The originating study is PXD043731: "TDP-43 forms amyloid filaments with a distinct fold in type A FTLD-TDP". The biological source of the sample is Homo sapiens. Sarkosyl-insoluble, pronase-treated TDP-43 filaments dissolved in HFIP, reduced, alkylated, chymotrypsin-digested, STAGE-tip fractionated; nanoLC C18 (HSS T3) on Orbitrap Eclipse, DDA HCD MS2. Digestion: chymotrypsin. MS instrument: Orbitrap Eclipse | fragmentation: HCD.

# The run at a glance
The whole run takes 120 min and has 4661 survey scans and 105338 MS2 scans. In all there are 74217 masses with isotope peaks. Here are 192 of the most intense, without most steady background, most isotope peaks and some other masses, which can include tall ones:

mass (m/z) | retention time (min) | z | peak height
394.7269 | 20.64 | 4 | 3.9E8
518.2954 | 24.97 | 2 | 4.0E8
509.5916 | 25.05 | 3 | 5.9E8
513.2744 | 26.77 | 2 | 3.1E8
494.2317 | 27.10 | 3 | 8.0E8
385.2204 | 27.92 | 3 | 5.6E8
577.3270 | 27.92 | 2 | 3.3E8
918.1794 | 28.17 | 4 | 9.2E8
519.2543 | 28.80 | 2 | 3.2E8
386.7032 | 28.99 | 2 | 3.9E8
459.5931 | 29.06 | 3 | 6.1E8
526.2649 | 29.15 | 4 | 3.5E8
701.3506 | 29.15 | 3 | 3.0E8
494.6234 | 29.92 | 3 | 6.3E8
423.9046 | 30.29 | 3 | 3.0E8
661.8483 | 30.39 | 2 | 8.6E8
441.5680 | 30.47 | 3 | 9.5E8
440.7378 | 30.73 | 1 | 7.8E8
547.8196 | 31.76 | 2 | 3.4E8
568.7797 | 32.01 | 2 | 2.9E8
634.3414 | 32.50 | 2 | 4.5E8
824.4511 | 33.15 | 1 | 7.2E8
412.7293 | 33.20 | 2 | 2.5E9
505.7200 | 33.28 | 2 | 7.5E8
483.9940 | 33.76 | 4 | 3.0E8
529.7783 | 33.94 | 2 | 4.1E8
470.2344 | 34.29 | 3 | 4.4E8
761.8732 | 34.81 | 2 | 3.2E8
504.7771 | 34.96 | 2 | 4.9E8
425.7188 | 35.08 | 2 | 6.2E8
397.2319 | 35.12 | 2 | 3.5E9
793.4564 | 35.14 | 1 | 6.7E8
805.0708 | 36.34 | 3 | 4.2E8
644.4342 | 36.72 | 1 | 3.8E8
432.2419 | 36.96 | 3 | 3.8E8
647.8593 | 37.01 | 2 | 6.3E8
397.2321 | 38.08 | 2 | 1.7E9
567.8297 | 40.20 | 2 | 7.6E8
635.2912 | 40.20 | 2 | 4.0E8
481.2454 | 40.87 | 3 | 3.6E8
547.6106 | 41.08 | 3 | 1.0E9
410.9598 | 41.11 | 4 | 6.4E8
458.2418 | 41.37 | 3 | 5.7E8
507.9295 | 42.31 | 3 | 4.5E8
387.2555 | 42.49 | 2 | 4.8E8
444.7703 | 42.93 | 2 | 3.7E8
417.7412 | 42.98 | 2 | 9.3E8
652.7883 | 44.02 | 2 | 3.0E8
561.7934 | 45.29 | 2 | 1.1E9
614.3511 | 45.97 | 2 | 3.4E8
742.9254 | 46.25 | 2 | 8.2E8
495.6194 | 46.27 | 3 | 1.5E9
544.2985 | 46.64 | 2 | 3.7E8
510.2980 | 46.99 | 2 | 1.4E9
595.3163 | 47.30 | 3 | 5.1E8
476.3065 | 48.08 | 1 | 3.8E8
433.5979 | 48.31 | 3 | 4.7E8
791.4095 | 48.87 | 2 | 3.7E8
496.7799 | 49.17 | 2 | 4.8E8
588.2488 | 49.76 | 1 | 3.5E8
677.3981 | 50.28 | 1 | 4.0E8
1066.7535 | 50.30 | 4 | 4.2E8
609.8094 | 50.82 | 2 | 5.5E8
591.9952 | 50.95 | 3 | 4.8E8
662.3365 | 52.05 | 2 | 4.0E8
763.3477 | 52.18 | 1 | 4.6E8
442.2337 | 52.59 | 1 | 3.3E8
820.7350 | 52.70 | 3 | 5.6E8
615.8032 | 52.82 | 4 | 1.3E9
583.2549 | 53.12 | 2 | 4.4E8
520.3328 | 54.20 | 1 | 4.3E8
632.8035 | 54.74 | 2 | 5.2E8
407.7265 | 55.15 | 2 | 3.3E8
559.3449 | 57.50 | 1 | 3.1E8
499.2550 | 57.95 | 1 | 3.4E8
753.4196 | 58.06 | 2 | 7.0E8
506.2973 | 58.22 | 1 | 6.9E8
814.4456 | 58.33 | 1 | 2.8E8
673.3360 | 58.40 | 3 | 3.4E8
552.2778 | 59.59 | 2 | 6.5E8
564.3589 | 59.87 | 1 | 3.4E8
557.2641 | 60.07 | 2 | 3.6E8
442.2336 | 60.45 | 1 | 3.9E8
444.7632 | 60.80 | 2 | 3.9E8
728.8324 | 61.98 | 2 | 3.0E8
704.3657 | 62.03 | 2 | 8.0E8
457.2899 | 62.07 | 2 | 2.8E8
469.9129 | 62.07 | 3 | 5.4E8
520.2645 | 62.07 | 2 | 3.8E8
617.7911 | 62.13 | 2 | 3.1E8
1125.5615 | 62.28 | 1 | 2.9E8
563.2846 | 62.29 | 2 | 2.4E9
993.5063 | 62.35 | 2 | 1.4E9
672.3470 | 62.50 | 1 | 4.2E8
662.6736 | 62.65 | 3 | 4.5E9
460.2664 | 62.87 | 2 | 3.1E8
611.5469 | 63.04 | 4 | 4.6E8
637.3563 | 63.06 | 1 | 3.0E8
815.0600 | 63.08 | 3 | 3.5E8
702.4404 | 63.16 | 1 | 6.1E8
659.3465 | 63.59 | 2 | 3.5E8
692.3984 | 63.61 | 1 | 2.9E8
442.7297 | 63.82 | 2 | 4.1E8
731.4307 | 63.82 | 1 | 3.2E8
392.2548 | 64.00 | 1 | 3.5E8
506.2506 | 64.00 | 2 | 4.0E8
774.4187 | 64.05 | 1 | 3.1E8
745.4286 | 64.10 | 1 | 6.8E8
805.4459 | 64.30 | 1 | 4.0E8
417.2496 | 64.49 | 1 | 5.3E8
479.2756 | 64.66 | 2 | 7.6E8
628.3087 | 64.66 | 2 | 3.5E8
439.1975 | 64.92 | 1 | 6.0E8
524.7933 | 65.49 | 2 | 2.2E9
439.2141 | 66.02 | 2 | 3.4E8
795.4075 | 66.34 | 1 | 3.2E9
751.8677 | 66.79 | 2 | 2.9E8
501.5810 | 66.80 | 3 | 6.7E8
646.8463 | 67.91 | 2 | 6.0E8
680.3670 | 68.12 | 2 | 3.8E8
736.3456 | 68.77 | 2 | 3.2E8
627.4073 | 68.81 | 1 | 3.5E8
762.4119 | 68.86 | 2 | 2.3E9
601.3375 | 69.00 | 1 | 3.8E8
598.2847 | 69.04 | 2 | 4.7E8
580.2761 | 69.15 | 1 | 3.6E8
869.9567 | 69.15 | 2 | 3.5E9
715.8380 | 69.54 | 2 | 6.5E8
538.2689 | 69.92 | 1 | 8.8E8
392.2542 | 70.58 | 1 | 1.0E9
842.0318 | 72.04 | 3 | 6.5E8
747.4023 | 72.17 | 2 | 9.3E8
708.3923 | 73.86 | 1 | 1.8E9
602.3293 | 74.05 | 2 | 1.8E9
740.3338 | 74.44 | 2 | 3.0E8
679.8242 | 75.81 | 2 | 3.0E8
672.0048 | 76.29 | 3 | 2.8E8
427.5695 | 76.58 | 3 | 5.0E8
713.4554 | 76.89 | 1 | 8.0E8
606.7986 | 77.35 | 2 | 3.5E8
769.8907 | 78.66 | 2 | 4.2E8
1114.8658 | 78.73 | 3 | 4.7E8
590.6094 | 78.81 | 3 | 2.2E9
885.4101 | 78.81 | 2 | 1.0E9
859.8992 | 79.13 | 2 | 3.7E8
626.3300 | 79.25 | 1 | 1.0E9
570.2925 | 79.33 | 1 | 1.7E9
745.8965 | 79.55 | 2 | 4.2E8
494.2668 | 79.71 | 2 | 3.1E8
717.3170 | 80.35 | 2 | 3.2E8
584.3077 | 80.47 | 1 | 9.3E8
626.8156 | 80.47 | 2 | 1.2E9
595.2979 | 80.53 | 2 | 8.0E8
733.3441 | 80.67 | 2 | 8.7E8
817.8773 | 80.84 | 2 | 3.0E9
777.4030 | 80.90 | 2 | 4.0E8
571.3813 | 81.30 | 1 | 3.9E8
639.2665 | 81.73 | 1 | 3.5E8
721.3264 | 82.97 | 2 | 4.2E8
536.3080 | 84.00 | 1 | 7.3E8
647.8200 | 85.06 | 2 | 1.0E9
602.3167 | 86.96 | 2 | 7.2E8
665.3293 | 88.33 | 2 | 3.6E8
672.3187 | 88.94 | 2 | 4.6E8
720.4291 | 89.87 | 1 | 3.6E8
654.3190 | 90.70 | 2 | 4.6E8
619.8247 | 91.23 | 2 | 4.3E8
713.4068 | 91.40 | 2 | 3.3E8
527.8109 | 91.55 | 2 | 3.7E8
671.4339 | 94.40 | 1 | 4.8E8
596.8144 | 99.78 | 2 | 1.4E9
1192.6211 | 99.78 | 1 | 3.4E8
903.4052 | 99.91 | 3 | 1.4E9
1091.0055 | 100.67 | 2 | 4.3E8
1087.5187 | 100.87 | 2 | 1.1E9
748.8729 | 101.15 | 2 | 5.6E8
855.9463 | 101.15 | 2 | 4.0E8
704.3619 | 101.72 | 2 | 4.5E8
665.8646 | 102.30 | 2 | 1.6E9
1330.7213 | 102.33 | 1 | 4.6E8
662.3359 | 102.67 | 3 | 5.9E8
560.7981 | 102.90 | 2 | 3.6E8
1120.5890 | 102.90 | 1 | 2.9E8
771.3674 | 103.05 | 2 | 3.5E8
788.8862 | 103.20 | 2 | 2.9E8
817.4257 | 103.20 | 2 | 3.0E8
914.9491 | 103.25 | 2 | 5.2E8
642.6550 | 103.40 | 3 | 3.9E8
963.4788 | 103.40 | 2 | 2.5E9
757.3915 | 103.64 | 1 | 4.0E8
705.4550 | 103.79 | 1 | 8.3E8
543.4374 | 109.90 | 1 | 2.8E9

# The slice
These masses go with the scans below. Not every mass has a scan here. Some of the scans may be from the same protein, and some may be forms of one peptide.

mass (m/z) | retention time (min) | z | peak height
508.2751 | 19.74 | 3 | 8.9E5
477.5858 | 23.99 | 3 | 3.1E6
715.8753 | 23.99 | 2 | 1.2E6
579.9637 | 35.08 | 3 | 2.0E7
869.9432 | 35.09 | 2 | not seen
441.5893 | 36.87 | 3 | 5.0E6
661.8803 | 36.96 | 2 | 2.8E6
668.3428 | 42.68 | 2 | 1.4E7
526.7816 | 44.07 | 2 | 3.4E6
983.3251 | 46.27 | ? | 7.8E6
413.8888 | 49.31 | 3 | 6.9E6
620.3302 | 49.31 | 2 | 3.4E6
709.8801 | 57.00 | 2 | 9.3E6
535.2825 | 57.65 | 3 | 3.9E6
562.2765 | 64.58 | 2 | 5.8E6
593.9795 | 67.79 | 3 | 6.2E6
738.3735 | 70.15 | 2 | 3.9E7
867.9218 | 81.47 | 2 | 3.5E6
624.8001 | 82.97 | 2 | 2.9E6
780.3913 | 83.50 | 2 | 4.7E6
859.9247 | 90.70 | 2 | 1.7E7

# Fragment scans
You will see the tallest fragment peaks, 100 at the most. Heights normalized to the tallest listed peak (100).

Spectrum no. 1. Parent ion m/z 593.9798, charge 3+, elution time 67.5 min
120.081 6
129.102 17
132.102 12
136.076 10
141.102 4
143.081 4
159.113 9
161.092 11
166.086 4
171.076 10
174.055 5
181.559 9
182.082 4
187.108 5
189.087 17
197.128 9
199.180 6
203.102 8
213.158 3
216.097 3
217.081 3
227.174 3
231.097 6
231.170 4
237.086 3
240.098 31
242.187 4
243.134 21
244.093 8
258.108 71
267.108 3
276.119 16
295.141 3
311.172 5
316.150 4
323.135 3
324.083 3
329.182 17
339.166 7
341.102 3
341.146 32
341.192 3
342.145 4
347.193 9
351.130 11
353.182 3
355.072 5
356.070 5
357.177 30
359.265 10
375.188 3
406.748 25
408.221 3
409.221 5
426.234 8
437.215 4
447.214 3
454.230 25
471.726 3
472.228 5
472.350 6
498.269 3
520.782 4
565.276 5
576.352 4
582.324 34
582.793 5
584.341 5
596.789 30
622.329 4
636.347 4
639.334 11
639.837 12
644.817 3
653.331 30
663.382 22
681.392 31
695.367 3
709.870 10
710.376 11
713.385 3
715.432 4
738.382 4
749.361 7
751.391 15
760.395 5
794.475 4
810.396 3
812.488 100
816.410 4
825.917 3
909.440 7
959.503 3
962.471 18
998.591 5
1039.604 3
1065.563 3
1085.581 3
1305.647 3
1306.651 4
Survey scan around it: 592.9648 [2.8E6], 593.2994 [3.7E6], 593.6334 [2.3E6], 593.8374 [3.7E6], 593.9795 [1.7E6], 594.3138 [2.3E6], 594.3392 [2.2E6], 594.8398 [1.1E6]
Fragment ions: 132.10 y1+ +L, 437.22 b4+, 565.28 b5+ +Q, 596.79 b10++, 1305.65 b11+ +L, 653.33 b11++, 709.87 b12++ +I, 760.40 b13++ +T, 243.13 y2-H2O+, 644.82 b11-NH3++, 751.39 b13-H2O++, 816.41 b14-NH3++, 409.22 a4+, 710.38 b12++ iso1, 1306.65 b11+ iso1
Top candidate: IGEHQVEDRQLITEL
Confidence in the match: 90%
Probable second peptide in the scan: TSSVPGADIKVL, 2+, precursor 593.84. Ions: 189.09 b2+, 231.17 y2+, 276.12 b3+, 359.27 y3+, 375.19 b4+, 472.35 y4+, 715.43 y7+, 812.49 y8+, 998.59 y10+

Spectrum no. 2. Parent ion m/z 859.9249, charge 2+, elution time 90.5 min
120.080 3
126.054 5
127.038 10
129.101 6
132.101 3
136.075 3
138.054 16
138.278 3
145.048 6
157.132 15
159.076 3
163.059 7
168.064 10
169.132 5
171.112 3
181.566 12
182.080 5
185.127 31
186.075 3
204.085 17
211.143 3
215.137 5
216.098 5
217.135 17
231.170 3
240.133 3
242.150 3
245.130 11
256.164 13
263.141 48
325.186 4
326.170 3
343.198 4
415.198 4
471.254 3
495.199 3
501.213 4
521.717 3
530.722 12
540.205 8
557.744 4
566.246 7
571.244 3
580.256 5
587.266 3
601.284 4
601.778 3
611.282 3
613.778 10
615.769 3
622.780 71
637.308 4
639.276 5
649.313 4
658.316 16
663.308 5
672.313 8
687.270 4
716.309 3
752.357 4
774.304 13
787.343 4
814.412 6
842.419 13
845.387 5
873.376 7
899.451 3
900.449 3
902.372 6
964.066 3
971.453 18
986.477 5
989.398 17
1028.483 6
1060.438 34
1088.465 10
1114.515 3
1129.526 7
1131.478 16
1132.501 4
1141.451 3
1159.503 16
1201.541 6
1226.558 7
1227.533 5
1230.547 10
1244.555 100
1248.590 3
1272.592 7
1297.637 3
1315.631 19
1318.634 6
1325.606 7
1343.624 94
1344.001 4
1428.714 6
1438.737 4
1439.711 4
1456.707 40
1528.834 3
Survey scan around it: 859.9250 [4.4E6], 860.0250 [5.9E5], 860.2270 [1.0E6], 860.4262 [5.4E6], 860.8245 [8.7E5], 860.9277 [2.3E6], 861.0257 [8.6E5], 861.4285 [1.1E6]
Fragment ions: 132.10 y1+ +L, 263.14 y2+ +M, 1248.59 y11+, 185.13 b2+ +LA, 256.16 b3+ +A, 343.20 b4+ +S, 471.25 b5+ +Q, 842.42 b8+ +SFH, 971.45 b9+ +E, 1028.48 b10+ +G, 1129.53 b11+ +T, 1244.56 b12+ +D, 622.78 b12++, 1343.62 b13+ +V, 672.31 b13++, 1456.71 b14+ +I, 245.13 y2-H2O+, 325.19 b4-H2O+, 1226.56 b12-H2O+, 1227.53 b12-NH3+, 613.78 b12-H2O++, 1325.61 b13-H2O+, 663.31 b13-H2O++, 157.13 a2+, 1315.63 a13+, 1428.71 a14+, 159.08 int. AS, 216.10 int. SQ, 120.08 imm F
Top candidate: LAASQSFHEGTDVIML
Confidence in the match: 99%

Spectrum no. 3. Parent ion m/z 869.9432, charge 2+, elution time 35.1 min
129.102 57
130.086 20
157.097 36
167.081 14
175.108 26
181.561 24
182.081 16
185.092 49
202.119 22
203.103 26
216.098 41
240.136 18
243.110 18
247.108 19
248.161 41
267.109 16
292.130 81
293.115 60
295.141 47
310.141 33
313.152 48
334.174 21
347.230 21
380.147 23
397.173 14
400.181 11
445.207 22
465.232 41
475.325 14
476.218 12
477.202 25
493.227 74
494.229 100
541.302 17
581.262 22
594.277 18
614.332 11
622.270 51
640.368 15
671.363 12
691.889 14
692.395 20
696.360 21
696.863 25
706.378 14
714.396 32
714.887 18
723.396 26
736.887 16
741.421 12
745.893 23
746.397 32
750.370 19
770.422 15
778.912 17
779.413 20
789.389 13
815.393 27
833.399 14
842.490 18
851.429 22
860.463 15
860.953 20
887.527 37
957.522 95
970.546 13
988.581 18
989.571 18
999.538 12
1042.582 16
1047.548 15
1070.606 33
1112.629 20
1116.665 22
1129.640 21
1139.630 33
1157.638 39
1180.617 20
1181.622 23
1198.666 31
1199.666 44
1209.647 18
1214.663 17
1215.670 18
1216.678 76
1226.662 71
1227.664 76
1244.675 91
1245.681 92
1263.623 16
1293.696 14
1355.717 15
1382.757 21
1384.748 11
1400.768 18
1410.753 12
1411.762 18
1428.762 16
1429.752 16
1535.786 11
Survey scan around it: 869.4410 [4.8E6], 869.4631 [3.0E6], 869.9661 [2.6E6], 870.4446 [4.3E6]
Fragment ions: 182.08 y1+ +Y, 310.14 y2+ +Q, 397.17 y3+ +S, 494.23 y4+ +P, 581.26 y5+ +S, 1180.62 y10+, 1293.70 y11+ +I, 1535.79 y13+ +NQ, 203.10 b2+ +TT, 445.21 b4+ +NQ, 714.40 b6+ +IR, 842.49 b7+ +K, 957.52 b8+ +D, 1070.61 b9+ +L, 1157.64 b10+ +S, 1244.68 b11+ +S, 671.36 b12++ +P, 1428.76 b13+ +S, 714.89 b13++, 778.91 b14++ +Q, 292.13 y2-H2O+, 293.12 y2-NH3+, 380.15 y3-NH3+, 476.22 y4-H2O+, 477.20 y4-NH3+, 185.09 b2-H2O+, 1139.63 b10-H2O+, 1226.66 b11-H2O+, 1227.66 b11-NH3+, 614.33 b11-NH3++, 1410.75 b13-H2O+, 706.38 b13-NH3++, 175.11 a2+, 1129.64 a10+, 1216.68 a11+, 1400.77 a13+, 860.95 parent-NH3++, 295.14 int. PSQ-H2O, 313.15 int. PSQ, 779.41 b14++ iso1, 1181.62 y10+ iso1, 1245.68 b11+ iso1, 1411.76 b13-H2O+ iso1
Top candidate: TTNQIRKDLSSPSQY at M+1
Confidence in the match: 99%

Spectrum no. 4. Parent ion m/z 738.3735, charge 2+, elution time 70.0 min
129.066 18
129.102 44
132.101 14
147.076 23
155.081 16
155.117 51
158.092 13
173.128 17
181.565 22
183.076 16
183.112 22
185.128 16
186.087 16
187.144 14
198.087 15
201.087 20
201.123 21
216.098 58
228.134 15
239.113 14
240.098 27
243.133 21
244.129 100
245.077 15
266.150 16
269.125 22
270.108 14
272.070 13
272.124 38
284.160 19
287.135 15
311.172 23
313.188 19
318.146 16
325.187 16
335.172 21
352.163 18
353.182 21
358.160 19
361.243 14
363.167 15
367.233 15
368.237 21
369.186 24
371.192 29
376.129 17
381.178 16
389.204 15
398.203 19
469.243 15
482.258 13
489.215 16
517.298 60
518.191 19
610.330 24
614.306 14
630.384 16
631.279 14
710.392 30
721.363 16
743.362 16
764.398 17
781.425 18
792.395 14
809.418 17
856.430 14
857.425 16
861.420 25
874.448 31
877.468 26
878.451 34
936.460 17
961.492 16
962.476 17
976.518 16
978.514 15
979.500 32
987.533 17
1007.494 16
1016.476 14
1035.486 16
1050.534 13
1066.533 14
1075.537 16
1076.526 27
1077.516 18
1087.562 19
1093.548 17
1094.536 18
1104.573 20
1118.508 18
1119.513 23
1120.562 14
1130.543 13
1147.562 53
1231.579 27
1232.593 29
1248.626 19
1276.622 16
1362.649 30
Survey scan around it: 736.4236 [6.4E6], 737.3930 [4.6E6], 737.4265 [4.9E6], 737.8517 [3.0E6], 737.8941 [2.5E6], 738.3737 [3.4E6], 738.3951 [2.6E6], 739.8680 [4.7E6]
Fragment ions: 132.10 y1+ +L, 389.20 y3+ +QE, 517.30 y4+ +K, 630.38 y5+ +I, 874.45 y7+ +DE, 987.53 y8+ +I, 1147.56 y9+ +C[Carbamidomethyl], 1362.65 y11+ +SQ, 201.12 b2+ +IS, 489.22 b4+ +QC[Carbamidomethyl], 243.13 y2-H2O+, 371.19 y3-H2O+, 856.43 y7-H2O+, 857.43 y7-NH3+, 1130.54 y9-NH3+, 183.11 b2-H2O+, 311.17 b3-H2O+, 173.13 a2+, 358.16 int. IDE, 376.13 int. SQC[Carbamidomethyl], 518.19 int. C[Carbamidomethyl]IDE
Top candidate: ISQC[Carbamidomethyl]IDEIKQEL
Confidence in the match: 99%

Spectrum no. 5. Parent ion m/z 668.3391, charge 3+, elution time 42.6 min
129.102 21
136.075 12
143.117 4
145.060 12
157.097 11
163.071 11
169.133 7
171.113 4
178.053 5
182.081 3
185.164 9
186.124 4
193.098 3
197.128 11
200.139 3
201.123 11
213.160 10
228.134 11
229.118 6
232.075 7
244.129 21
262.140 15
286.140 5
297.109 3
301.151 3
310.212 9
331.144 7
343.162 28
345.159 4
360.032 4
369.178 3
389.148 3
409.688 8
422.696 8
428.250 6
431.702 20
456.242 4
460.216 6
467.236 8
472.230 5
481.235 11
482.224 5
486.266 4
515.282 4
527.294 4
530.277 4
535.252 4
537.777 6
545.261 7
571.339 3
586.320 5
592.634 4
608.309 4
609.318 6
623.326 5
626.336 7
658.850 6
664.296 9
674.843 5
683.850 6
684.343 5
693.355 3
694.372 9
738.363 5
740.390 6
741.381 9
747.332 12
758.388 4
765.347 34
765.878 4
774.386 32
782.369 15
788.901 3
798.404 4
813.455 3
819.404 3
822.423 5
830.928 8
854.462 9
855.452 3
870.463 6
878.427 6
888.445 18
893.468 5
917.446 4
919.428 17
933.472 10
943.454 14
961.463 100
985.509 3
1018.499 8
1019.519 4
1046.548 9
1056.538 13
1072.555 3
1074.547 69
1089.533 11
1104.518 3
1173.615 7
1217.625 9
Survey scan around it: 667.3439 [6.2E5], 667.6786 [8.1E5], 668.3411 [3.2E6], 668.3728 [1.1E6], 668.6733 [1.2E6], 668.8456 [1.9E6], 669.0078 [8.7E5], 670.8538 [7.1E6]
Fragment ions: 182.08 y1+ +Y, 297.11 y2+ +D, 482.22 y4+ +GK, 782.37 y7+ +GKD, 919.43 y8+ +H, 460.22 y8++, 1018.50 y9+ +V, 1089.53 y10+ +A, 1217.63 y11+ +K, 609.32 y11++, 658.85 y12++ +V, 694.37 y13++ +A, 774.39 y14++ +C[Carbamidomethyl], 830.93 y15++ +I, 888.45 y16++ +D, 592.63 y16+++, 228.13 b3+ +GGL, 343.16 b4+ +D, 456.24 b5+ +I, 985.51 b10+, 765.35 y7-NH3+, 765.88 y14-NH3++, 822.42 y15-NH3++, 200.14 a3+, 428.25 a5+, 286.14 int. GLD, 301.15 int. GKD, 331.14 int. C[Carbamidomethyl]AV, 345.16 int. IC[Carbamidomethyl]A, 389.15 int. DIC[Carbamidomethyl], 136.08 imm Y
Top candidate: GGLDIC[Carbamidomethyl]AVKAVHGKDGKDY
Confidence in the match: 99%

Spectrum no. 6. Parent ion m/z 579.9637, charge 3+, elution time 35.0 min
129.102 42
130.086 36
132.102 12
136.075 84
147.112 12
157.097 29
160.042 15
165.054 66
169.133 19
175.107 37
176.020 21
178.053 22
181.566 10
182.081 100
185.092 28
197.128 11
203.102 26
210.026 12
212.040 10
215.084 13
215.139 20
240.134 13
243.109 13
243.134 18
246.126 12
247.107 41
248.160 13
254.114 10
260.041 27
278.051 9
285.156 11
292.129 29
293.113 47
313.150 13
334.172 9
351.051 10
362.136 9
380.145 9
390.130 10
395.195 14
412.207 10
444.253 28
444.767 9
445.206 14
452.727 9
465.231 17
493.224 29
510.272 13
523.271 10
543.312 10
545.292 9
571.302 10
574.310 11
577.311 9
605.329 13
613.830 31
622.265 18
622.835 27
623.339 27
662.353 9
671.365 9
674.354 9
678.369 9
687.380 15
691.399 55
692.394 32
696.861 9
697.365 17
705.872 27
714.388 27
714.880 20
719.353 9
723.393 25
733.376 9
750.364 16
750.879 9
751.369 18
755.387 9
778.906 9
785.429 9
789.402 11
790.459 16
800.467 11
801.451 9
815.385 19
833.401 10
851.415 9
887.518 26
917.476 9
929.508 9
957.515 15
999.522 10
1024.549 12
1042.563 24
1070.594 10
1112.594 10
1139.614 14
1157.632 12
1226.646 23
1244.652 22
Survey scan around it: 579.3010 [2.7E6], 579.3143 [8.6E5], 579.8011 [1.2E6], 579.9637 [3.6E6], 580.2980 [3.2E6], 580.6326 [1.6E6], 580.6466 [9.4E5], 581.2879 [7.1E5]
Fragment ions: 182.08 y1+ +Y, 203.10 b2+ +TT, 445.21 b4+ +NQ, 714.39 b6+ +IR, 957.52 b8+ +KD, 1070.59 b9+ +L, 1157.63 b10+ +S, 1244.65 b11+ +S, 622.84 b11++, 671.37 b12++ +P, 714.88 b13++ +S, 778.91 b14++ +Q, 292.13 y2-H2O+, 293.11 y2-NH3+, 380.15 y3-NH3+, 185.09 b2-H2O+, 697.37 b6-NH3+, 1139.61 b10-H2O+, 1226.65 b11-H2O+, 613.83 b11-H2O++, 662.35 b12-H2O++, 705.87 b13-H2O++, 175.11 a2+, 313.15 int. PSQ, 136.08 imm Y, 623.34 b11++ iso1
Top candidate: TTNQIRKDLSSPSQY
Confidence in the match: 99%

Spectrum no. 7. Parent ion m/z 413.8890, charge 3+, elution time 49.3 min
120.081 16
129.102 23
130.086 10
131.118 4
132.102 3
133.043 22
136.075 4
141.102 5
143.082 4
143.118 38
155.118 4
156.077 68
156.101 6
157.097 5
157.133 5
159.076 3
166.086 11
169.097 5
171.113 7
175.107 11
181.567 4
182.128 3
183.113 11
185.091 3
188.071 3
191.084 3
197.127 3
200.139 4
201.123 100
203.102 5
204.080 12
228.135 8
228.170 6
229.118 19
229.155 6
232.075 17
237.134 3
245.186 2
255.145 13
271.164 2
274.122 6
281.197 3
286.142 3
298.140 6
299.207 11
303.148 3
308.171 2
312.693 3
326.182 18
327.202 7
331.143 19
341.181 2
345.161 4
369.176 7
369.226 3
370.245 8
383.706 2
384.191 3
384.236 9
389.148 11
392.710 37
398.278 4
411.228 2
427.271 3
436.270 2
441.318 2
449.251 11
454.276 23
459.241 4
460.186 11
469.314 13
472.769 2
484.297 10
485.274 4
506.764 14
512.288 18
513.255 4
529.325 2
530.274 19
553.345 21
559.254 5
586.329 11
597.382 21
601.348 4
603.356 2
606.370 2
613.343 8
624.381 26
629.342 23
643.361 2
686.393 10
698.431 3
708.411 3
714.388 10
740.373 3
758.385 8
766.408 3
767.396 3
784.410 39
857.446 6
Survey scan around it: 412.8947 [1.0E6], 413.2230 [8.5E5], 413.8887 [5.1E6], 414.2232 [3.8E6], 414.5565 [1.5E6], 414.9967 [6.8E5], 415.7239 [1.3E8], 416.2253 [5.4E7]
Against scan 5, the neutral mass is about 763.35 Da lighter. Recurring here: scan 5's b3+. Shifted by that mass, divided by the ion's charge: that scan's y8+ to 156.08 (y1+ here), y9+ to 255.15 (y2+ here), y10+ to 326.18 (y3+ here), y11+ to 454.28 (y4+ here), y13++ to 312.69 (y6++ here).
Fragment ions: 156.08 y1+ +H, 255.15 y2+ +V, 326.18 y3+ +A, 454.28 y4+ +K, 553.35 y5+ +V, 624.38 y6+ +A, 312.69 y6++, 784.41 y7+ +C[Carbamidomethyl], 392.71 y7++, 449.25 y8++ +I, 506.76 y9++ +D, 228.14 b3+ +GGL, 237.13 y2-H2O+, 308.17 y3-H2O+, 200.14 a3+, 286.14 int. GLD, 299.21 int. AVK, 331.14 int. C[Carbamidomethyl]AV, 345.16 int. IC[Carbamidomethyl]A, 370.25 int. AVKA, 389.15 int. DIC[Carbamidomethyl], 398.28 int. VKAV, 459.24 int. C[Carbamidomethyl]AVK, 460.19 int. DIC[Carbamidomethyl]A, 133.04 imm C(cam)
Top candidate: GGLDIC[Carbamidomethyl]AVKAVH
Confidence in the match: 99%

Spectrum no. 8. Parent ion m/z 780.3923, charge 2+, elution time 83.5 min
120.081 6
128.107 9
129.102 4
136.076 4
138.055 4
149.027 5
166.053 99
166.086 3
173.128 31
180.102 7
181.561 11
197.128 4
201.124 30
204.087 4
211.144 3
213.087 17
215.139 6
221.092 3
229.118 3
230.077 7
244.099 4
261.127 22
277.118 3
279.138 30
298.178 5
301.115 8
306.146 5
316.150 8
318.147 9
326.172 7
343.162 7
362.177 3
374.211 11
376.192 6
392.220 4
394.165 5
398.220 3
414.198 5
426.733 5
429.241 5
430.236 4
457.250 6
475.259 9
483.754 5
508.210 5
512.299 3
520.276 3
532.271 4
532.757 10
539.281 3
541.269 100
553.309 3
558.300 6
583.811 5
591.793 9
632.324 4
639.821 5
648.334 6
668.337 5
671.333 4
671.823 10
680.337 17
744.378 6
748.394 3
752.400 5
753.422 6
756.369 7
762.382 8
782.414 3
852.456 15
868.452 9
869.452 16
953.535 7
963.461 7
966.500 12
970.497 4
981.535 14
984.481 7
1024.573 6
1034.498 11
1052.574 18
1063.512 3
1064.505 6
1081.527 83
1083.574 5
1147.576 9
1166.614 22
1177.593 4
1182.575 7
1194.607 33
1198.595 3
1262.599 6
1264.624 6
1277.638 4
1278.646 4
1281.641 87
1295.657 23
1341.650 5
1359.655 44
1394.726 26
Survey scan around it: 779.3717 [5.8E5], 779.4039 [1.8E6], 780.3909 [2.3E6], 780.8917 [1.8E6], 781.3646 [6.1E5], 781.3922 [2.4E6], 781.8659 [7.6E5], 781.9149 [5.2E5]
Fragment ions: 166.05 y1+ +M[Oxidation], 279.14 y2+ +I, 394.17 y3+ +D, 508.21 y4+ +N, 963.46 y8+, 1034.50 y9+ +A, 1147.58 y10+ +L, 1262.60 y11+ +D, 1359.66 y12+ +P, 680.34 y12++, 201.12 b2+ +VT, 298.18 b3+ +P, 753.42 b7+, 868.45 b8+ +D, 981.54 b9+ +L, 1052.57 b10+ +A, 1166.61 b11+ +N, 583.81 b11++, 1281.64 b12+ +D, 1394.73 b13+ +I, 215.14 y2-CH4SO+, 261.13 y2-H2O+, 970.50 y9-CH4SO+, 1083.57 y10-CH4SO+, 1295.66 y12-CH4SO+, 1341.65 y12-H2O+, 648.33 y12-CH4SO++, 671.33 y12-H2O++, 671.82 y12-NH3++, 1264.62 b12-NH3+, 632.32 b12-H2O++, 173.13 a2+, 953.54 a9+, 1024.57 a10+, 748.39 parent-CH4SO++, 213.09 int. PD, 229.12 int. DL, 230.08 int. ND, 301.12 int. AND, 326.17 int. PDL, 343.16 int. NDI, 414.20 int. DLAN, 553.31 int. PDLAR, 668.34 int. PDLARD
Top candidate: VTPDLARDLANDIM[Oxidation]
Confidence in the match: 99%

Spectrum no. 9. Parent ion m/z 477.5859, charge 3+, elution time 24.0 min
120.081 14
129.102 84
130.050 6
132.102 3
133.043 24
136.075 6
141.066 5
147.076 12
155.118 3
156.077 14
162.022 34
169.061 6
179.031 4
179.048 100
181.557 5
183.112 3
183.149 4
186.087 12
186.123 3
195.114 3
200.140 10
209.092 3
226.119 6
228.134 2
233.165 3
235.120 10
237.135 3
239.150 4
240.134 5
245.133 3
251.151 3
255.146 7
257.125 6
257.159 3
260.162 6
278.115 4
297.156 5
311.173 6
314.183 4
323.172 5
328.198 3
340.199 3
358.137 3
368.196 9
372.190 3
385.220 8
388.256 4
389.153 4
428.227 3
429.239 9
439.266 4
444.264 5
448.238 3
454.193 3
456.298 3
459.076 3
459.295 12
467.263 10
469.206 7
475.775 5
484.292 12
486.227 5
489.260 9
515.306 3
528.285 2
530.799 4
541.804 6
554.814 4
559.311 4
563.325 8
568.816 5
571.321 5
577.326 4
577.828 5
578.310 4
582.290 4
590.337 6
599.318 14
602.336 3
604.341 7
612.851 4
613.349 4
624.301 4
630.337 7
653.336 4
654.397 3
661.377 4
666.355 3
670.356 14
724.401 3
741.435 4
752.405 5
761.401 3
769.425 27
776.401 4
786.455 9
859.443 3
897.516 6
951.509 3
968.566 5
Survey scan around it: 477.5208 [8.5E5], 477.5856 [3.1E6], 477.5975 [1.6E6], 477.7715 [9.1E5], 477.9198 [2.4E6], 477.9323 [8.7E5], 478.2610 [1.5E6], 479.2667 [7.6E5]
Fragment ions: 179.05 y1+ +C[Carbamidomethyl], 278.12 y2+ +V, 761.40 y7+, 257.16 b2+ +KQ, 372.19 b3+ +D, 486.23 b4+ +N, 599.32 b5+ +I, 670.36 b6+ +A, 769.43 b7+ +V, 385.22 b7++, 897.52 b8+ +K, 968.57 b9+ +A, 541.80 b10++ +N, 577.33 b11++ +A, 239.15 b2-H2O+, 240.13 b2-NH3+, 120.08 b2-H2O++, 469.21 b4-NH3+, 582.29 b5-NH3+, 653.34 b6-NH3+, 752.41 b7-NH3+, 951.51 b9-NH3+, 475.78 b9-H2O++, 568.82 b11-NH3++, 571.32 a5+, 741.44 a7+, 257.13 int. ANA, 314.18 int. KAN, 358.14 int. QDN, 133.04 imm C(cam), 577.83 b11++ iso1
Top candidate: KQDNIAVKANAVC[Carbamidomethyl]
Confidence in the match: 99%

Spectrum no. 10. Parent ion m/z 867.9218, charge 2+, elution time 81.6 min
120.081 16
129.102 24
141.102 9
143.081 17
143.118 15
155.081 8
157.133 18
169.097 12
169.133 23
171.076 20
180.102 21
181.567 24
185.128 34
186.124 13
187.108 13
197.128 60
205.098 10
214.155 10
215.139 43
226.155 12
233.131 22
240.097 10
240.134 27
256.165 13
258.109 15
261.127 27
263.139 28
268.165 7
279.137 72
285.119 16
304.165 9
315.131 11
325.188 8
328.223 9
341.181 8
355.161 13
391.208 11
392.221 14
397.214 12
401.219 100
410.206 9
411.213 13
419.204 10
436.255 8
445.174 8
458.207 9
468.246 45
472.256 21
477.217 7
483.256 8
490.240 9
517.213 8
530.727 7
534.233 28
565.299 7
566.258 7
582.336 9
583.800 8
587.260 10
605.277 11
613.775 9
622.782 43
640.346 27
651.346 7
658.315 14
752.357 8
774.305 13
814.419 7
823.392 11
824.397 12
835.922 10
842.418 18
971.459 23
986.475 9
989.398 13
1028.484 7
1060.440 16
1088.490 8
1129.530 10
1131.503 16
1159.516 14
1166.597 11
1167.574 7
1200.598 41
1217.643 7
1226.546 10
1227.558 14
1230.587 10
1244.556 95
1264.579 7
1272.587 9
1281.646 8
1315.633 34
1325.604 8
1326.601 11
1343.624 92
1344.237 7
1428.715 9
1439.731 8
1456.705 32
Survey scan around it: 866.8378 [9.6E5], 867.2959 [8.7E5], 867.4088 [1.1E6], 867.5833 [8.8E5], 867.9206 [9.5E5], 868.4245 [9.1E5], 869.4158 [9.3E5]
Relative to scan 2, the neutral mass is about 15.99 Da heavier. The peaks in common include scan 2's b8+, b9+, b10+, b11+, b12+, b12++, b13+ and b14+. Moved by the same mass: that scan's y2+ to 279.14, y11+ to 1264.58.
Fragment ions: 279.14 y2+ +M[Oxidation]L, 392.22 y3+ +I, 1264.58 y11+, 185.13 b2+ +LA, 256.17 b3+ +A, 842.42 b8+, 971.46 b9+ +E, 1028.48 b10+ +G, 1129.53 b11+ +T, 1244.56 b12+ +D, 622.78 b12++, 1343.62 b13+ +V, 1456.71 b14+ +I, 215.14 y2-CH4SO+, 261.13 y2-H2O+, 328.22 y3-CH4SO+, 1200.60 y11-CH4SO+, 325.19 b4-H2O+, 824.40 b8-H2O+, 1226.55 b12-H2O+, 613.78 b12-H2O++, 1325.60 b13-H2O+, 1326.60 b13-NH3+, 157.13 a2+, 814.42 a8+, 1315.63 a13+, 1428.72 a14+, 835.92 parent-CH4SO++, 120.08 imm F, 1227.56 b12-H2O+ iso1
Top candidate: LAASQSFHEGTDVIM[Oxidation]L
Confidence in the match: 99%

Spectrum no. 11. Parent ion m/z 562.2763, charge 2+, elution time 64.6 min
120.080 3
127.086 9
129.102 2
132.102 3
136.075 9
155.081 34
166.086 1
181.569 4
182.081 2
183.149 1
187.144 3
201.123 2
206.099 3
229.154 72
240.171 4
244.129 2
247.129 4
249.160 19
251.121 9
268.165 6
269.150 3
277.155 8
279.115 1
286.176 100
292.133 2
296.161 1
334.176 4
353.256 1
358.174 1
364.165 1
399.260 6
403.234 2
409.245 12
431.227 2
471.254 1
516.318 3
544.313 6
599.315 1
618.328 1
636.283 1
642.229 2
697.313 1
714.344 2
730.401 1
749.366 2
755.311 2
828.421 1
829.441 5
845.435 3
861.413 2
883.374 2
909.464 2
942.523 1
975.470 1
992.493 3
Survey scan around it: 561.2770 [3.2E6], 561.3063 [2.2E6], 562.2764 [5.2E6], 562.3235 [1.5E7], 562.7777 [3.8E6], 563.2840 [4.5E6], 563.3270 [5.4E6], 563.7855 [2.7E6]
Fragment ions: 132.10 y1+ +L, 247.13 y2+ +D, 730.40 y6+, 845.44 y7+ +D, 992.49 y8+ +F, 279.12 b2+ +MF, 636.28 b5+ +DKN, 749.37 b6+ +L, 828.42 y7-NH3+, 975.47 y8-NH3+, 251.12 a2+, 120.08 imm F
Top candidate: MFDKNLQDL
Confidence in the match: 90%

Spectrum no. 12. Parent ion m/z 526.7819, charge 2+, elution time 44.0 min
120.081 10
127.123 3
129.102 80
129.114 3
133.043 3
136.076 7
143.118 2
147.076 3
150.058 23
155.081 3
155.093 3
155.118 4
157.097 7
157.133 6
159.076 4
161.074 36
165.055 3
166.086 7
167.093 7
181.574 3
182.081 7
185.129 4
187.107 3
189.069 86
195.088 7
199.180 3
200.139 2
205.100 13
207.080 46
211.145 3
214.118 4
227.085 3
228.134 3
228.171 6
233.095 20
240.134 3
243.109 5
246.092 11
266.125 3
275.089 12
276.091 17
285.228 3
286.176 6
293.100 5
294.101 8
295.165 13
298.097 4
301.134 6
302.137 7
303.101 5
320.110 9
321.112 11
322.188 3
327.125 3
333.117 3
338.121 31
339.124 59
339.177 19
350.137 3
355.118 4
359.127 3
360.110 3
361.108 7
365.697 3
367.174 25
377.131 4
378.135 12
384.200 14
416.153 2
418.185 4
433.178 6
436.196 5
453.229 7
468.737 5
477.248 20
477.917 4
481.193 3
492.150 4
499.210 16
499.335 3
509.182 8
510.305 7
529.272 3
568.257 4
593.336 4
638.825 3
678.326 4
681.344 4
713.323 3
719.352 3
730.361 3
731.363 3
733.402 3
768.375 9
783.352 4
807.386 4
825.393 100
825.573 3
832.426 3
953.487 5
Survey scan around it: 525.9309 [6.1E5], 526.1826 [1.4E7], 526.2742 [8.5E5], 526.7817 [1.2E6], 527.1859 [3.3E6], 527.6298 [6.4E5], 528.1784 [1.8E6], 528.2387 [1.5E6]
Fragment ions: 166.09 y1+ +F, 453.23 y3+ +RM, 568.26 y4+ +D, 681.34 y5+ +I, 768.38 y6+ +S, 825.39 y7+ +G, 953.49 y8+ +K, 477.25 y8++, 228.17 b2+ +VK, 807.39 y7-H2O+, 468.74 y8-NH3++, 211.15 b2-NH3+, 120.08 imm F, 129.11 imm R
Top candidate: VKGSIDRMF
Confidence in the match: 99%

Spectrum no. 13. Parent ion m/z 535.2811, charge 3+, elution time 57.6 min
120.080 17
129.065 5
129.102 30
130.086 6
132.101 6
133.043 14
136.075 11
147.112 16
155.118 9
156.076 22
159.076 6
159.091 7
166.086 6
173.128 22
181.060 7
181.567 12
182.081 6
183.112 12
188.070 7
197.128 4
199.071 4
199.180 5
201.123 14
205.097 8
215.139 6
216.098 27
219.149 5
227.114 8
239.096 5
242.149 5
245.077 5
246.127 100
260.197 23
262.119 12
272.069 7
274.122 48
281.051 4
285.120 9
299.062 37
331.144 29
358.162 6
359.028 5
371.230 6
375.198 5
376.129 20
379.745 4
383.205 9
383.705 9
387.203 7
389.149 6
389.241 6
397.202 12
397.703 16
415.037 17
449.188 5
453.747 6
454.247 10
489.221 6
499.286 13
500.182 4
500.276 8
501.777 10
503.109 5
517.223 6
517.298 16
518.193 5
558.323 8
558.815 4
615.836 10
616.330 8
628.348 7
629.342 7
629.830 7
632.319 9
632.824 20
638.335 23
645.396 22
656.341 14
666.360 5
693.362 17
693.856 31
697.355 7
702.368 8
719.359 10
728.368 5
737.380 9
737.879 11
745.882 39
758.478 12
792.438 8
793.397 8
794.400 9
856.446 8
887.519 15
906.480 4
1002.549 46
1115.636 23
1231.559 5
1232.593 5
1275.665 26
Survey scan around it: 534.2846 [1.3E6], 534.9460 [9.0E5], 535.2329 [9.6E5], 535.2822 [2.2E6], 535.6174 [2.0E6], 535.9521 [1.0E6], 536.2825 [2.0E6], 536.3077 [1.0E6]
Relative to scan 4, the neutral mass is about 128.09 Da heavier. The peaks in common include that scan's b2+ and b4+. Shifted by that mass: scan 4's y1+ to 260.20 (y2+ here), y3+ to 517.30 (y4+ here), y4+ to 645.40 (y5+ here), y5+ to 758.48 (y6+ here), y7+ to 1002.55 (y8+ here).
Fragment ions: 147.11 y1+ +K, 260.20 y2+ +L, 389.24 y3+ +E, 517.30 y4+ +Q, 645.40 y5+ +K, 758.48 y6+ +I, 379.75 y6++, 887.52 y7+ +E, 1002.55 y8+ +D, 501.78 y8++, 1115.64 y9+ +I, 558.32 y9++, 1275.67 y10+ +C[Carbamidomethyl], 638.34 y10++, 702.37 y11++ +Q, 745.88 y12++ +S, 201.12 b2+ +IS, 489.22 b4+ +QC[Carbamidomethyl], 129.10 y1-H2O+, 130.09 y1-NH3+, 371.23 y3-H2O+, 499.29 y4-H2O+, 500.28 y4-NH3+, 629.83 y10-NH3++, 693.36 y11-H2O++, 693.86 y11-NH3++, 737.38 y12-NH3++, 183.11 b2-H2O+, 173.13 a2+, 358.16 int. IDE, 376.13 int. SQC[Carbamidomethyl], 389.15 int. C[Carbamidomethyl]ID, 518.19 int. C[Carbamidomethyl]IDE, 133.04 imm C(cam), 737.88 y12-NH3++ iso1
Top candidate: ISQC[Carbamidomethyl]IDEIKQELK
Confidence in the match: 99%

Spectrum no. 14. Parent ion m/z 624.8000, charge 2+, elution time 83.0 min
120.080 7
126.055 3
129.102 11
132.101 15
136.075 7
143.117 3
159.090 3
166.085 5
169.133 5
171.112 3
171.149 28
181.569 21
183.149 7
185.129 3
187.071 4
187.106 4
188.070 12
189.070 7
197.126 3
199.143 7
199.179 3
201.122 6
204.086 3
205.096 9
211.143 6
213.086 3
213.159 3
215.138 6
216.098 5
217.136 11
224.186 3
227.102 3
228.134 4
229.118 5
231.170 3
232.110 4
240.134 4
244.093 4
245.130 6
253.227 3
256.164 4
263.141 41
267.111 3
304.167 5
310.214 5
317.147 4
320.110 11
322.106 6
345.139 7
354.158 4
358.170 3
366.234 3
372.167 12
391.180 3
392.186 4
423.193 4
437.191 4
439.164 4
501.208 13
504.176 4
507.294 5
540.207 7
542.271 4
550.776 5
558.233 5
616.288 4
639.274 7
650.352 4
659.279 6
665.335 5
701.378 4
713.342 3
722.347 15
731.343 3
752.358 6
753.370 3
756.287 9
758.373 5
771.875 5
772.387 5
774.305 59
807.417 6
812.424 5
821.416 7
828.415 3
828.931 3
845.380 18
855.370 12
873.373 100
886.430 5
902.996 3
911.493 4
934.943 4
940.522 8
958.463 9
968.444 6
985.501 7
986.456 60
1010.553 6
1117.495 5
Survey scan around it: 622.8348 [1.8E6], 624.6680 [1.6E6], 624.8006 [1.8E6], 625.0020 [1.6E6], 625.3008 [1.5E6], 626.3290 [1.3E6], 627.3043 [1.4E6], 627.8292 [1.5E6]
Compared with scan 2, the neutral mass is about 470.25 Da lighter. Recurring here: that scan's y1+ and y2+. Moved by the same mass: that scan's b8+ to 372.17 (b3+ here), b9+ to 501.21 (b4+ here), b10+ to 558.23 (b5+ here), b11+ to 659.28 (b6+ here), b12+ to 774.31 (b7+ here).
Fragment ions: 132.10 y1+ +L, 263.14 y2+ +M, 372.17 b3+ +SFH, 501.21 b4+ +E, 558.23 b5+ +G, 659.28 b6+ +T, 774.31 b7+ +D, 873.37 b8+ +V, 437.19 b8++, 986.46 b9+ +I, 1117.50 b10+ +M, 245.13 y2-H2O+, 354.16 b3-H2O+, 756.29 b7-H2O+, 855.37 b8-H2O+, 968.44 b9-H2O+, 845.38 a8+, 958.46 a9+, 616.29 parent-NH3++, 187.07 int. EG, 213.16 int. VI, 267.11 int. HE, 120.08 imm F
Top candidate: SFHEGTDVIML
Confidence in the match: 99%

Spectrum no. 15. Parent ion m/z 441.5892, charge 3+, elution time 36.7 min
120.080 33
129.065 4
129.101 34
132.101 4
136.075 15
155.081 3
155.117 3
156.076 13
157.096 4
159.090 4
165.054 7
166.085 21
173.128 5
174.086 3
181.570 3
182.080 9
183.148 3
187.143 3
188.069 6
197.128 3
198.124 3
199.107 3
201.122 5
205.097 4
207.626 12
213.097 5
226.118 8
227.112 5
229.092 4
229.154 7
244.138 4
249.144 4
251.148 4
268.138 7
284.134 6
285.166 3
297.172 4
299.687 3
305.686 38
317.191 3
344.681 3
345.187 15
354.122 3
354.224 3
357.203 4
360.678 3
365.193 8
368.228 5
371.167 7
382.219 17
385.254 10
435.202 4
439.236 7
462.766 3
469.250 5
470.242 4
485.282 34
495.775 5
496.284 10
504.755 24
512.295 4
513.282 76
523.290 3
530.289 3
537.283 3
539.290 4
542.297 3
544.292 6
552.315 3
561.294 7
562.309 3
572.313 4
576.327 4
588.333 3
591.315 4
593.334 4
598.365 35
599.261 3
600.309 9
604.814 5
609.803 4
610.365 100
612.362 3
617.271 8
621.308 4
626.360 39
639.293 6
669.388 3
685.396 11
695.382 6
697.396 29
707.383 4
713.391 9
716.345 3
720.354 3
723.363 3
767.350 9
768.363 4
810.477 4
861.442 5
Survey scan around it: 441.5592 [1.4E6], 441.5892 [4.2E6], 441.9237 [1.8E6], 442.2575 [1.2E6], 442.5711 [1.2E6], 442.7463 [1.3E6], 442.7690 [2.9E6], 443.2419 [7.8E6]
Fragment ions: 132.10 y1+ +L, 229.15 y2+ +P, 385.25 y3+ +R, 610.37 y5+ +PQ, 305.69 y5++, 697.40 y6+ +S, 810.48 y7+ +L, 244.14 b2+ +SR, 345.19 b3+ +T, 513.28 b5+ +PA, 626.36 b6+ +L, 713.39 b7+ +S, 357.20 b7++, 368.23 y3-NH3+, 496.28 y4-NH3+, 593.33 y5-NH3+, 297.17 y5-NH3++, 227.11 b2-NH3+, 695.38 b7-H2O+, 539.29 b10-NH3++, 317.19 a3+, 485.28 a5+, 598.37 a6+, 685.40 a7+, 173.13 int. LS-CO, 198.12 int. PQ-CO, 199.11 int. TP, 201.12 int. LS, 226.12 int. PQ, 285.17 int. QR, 382.22 int. PQR, 469.25 int. SPQR
Top candidate: SRTPALSPQRPL
Confidence in the match: 99%

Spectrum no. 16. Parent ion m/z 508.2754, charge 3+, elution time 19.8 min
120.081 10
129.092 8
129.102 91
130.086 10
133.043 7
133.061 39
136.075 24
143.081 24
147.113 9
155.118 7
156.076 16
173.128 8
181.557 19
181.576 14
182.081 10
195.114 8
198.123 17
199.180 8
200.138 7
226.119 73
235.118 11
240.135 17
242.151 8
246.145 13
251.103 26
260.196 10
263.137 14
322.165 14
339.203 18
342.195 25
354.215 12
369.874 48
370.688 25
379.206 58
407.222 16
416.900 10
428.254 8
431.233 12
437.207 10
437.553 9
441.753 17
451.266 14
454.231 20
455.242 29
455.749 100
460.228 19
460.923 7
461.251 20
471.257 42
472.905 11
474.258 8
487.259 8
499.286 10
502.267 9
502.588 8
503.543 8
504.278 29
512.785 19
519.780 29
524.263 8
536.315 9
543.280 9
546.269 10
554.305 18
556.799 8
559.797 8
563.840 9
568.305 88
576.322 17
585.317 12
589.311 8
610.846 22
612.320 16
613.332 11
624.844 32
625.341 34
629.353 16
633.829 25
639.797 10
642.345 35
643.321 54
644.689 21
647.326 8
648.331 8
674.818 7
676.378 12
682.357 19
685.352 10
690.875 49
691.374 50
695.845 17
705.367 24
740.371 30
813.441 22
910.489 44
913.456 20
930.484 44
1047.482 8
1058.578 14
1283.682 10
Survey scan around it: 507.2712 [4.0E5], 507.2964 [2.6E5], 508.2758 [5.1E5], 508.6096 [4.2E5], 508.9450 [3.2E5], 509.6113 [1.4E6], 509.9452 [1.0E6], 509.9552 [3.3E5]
Fragment ions: 133.06 y1+ +N, 246.15 y2+ +L, 471.26 y4+ +PQ, 705.37 y6+ +PH, 930.48 y8+ +PQ, 1058.58 y9+ +K, 1283.68 y11+ +PQ, 642.35 y11++, 690.88 y12++ +P, 143.08 b2+ +AA, 240.14 b3+ +P, 454.23 y4-NH3+, 913.46 y8-NH3+, 633.83 y11-NH3++, 682.36 y12-NH3++, 576.32 b6-NH3+, 502.27 parent-H2O+++, 339.20 int. PQL, 354.22 int. PQK, 451.27 int. PPQK, 460.23 int. PQPH, 676.38 int. PPQKPQ, 691.37 y12++ iso1
Top candidate: AAPPQKPQPHPQLN
Confidence in the match: 99%

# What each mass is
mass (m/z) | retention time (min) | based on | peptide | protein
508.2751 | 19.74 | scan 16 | AAPPQKPQPHPQLN | SYN2
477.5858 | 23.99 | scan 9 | KQDNIAVKANAVC[Carbamidomethyl] | AP3D1
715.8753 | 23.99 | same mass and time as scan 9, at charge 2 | KQDNIAVKANAVC[Carbamidomethyl] | AP3D1
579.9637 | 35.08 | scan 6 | TTNQIRKDLSSPSQY | AP3D1
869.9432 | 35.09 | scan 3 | TTNQIRKDLSSPSQY at M+1 | AP3D1
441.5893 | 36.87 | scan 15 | SRTPALSPQRPL | SYN2
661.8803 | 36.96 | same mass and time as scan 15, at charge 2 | SRTPALSPQRPL | SYN2
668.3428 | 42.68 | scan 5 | GGLDIC[Carbamidomethyl]AVKAVHGKDGKDY | SYN2
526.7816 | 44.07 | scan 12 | VKGSIDRMF | AP3D1
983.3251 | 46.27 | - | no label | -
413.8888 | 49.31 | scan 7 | GGLDIC[Carbamidomethyl]AVKAVH | SYN2 (or a close relative)
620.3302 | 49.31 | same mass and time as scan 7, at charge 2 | GGLDIC[Carbamidomethyl]AVKAVH | SYN2 (or a close relative)
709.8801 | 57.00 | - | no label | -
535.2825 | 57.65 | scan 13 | ISQC[Carbamidomethyl]IDEIKQELK | AP3D1
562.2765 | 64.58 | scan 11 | MFDKNLQDL | AP3D1
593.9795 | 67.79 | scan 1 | IGEHQVEDRQLITEL | SYN2
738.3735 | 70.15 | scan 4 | ISQC[Carbamidomethyl]IDEIKQEL | AP3D1
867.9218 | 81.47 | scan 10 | LAASQSFHEGTDVIM[Oxidation]L | AP3D1
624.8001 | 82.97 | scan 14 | SFHEGTDVIML | AP3D1
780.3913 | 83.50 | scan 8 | VTPDLARDLANDIM[Oxidation] | AP3D1
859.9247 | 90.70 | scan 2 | LAASQSFHEGTDVIML | AP3D1

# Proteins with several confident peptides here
- Scans 1, 5, 7, 15 and 16: 5 peptides of Synapsin-2 (SYN2, Q92777). These scans cover residues 365-383, 395-409, 419-430 and 525-538 of its 582 residues. 1 of the peptides could also come from a close relative.
- Scans 2, 3, 4, 6, 8, 9, 10, 11, 12, 13 and 14: 9 peptides of AP-3 complex subunit delta-1 (AP3D1, O14617). These scans cover residues 6-21, 36-60, 96-126 and 139-152 of its 1153 residues.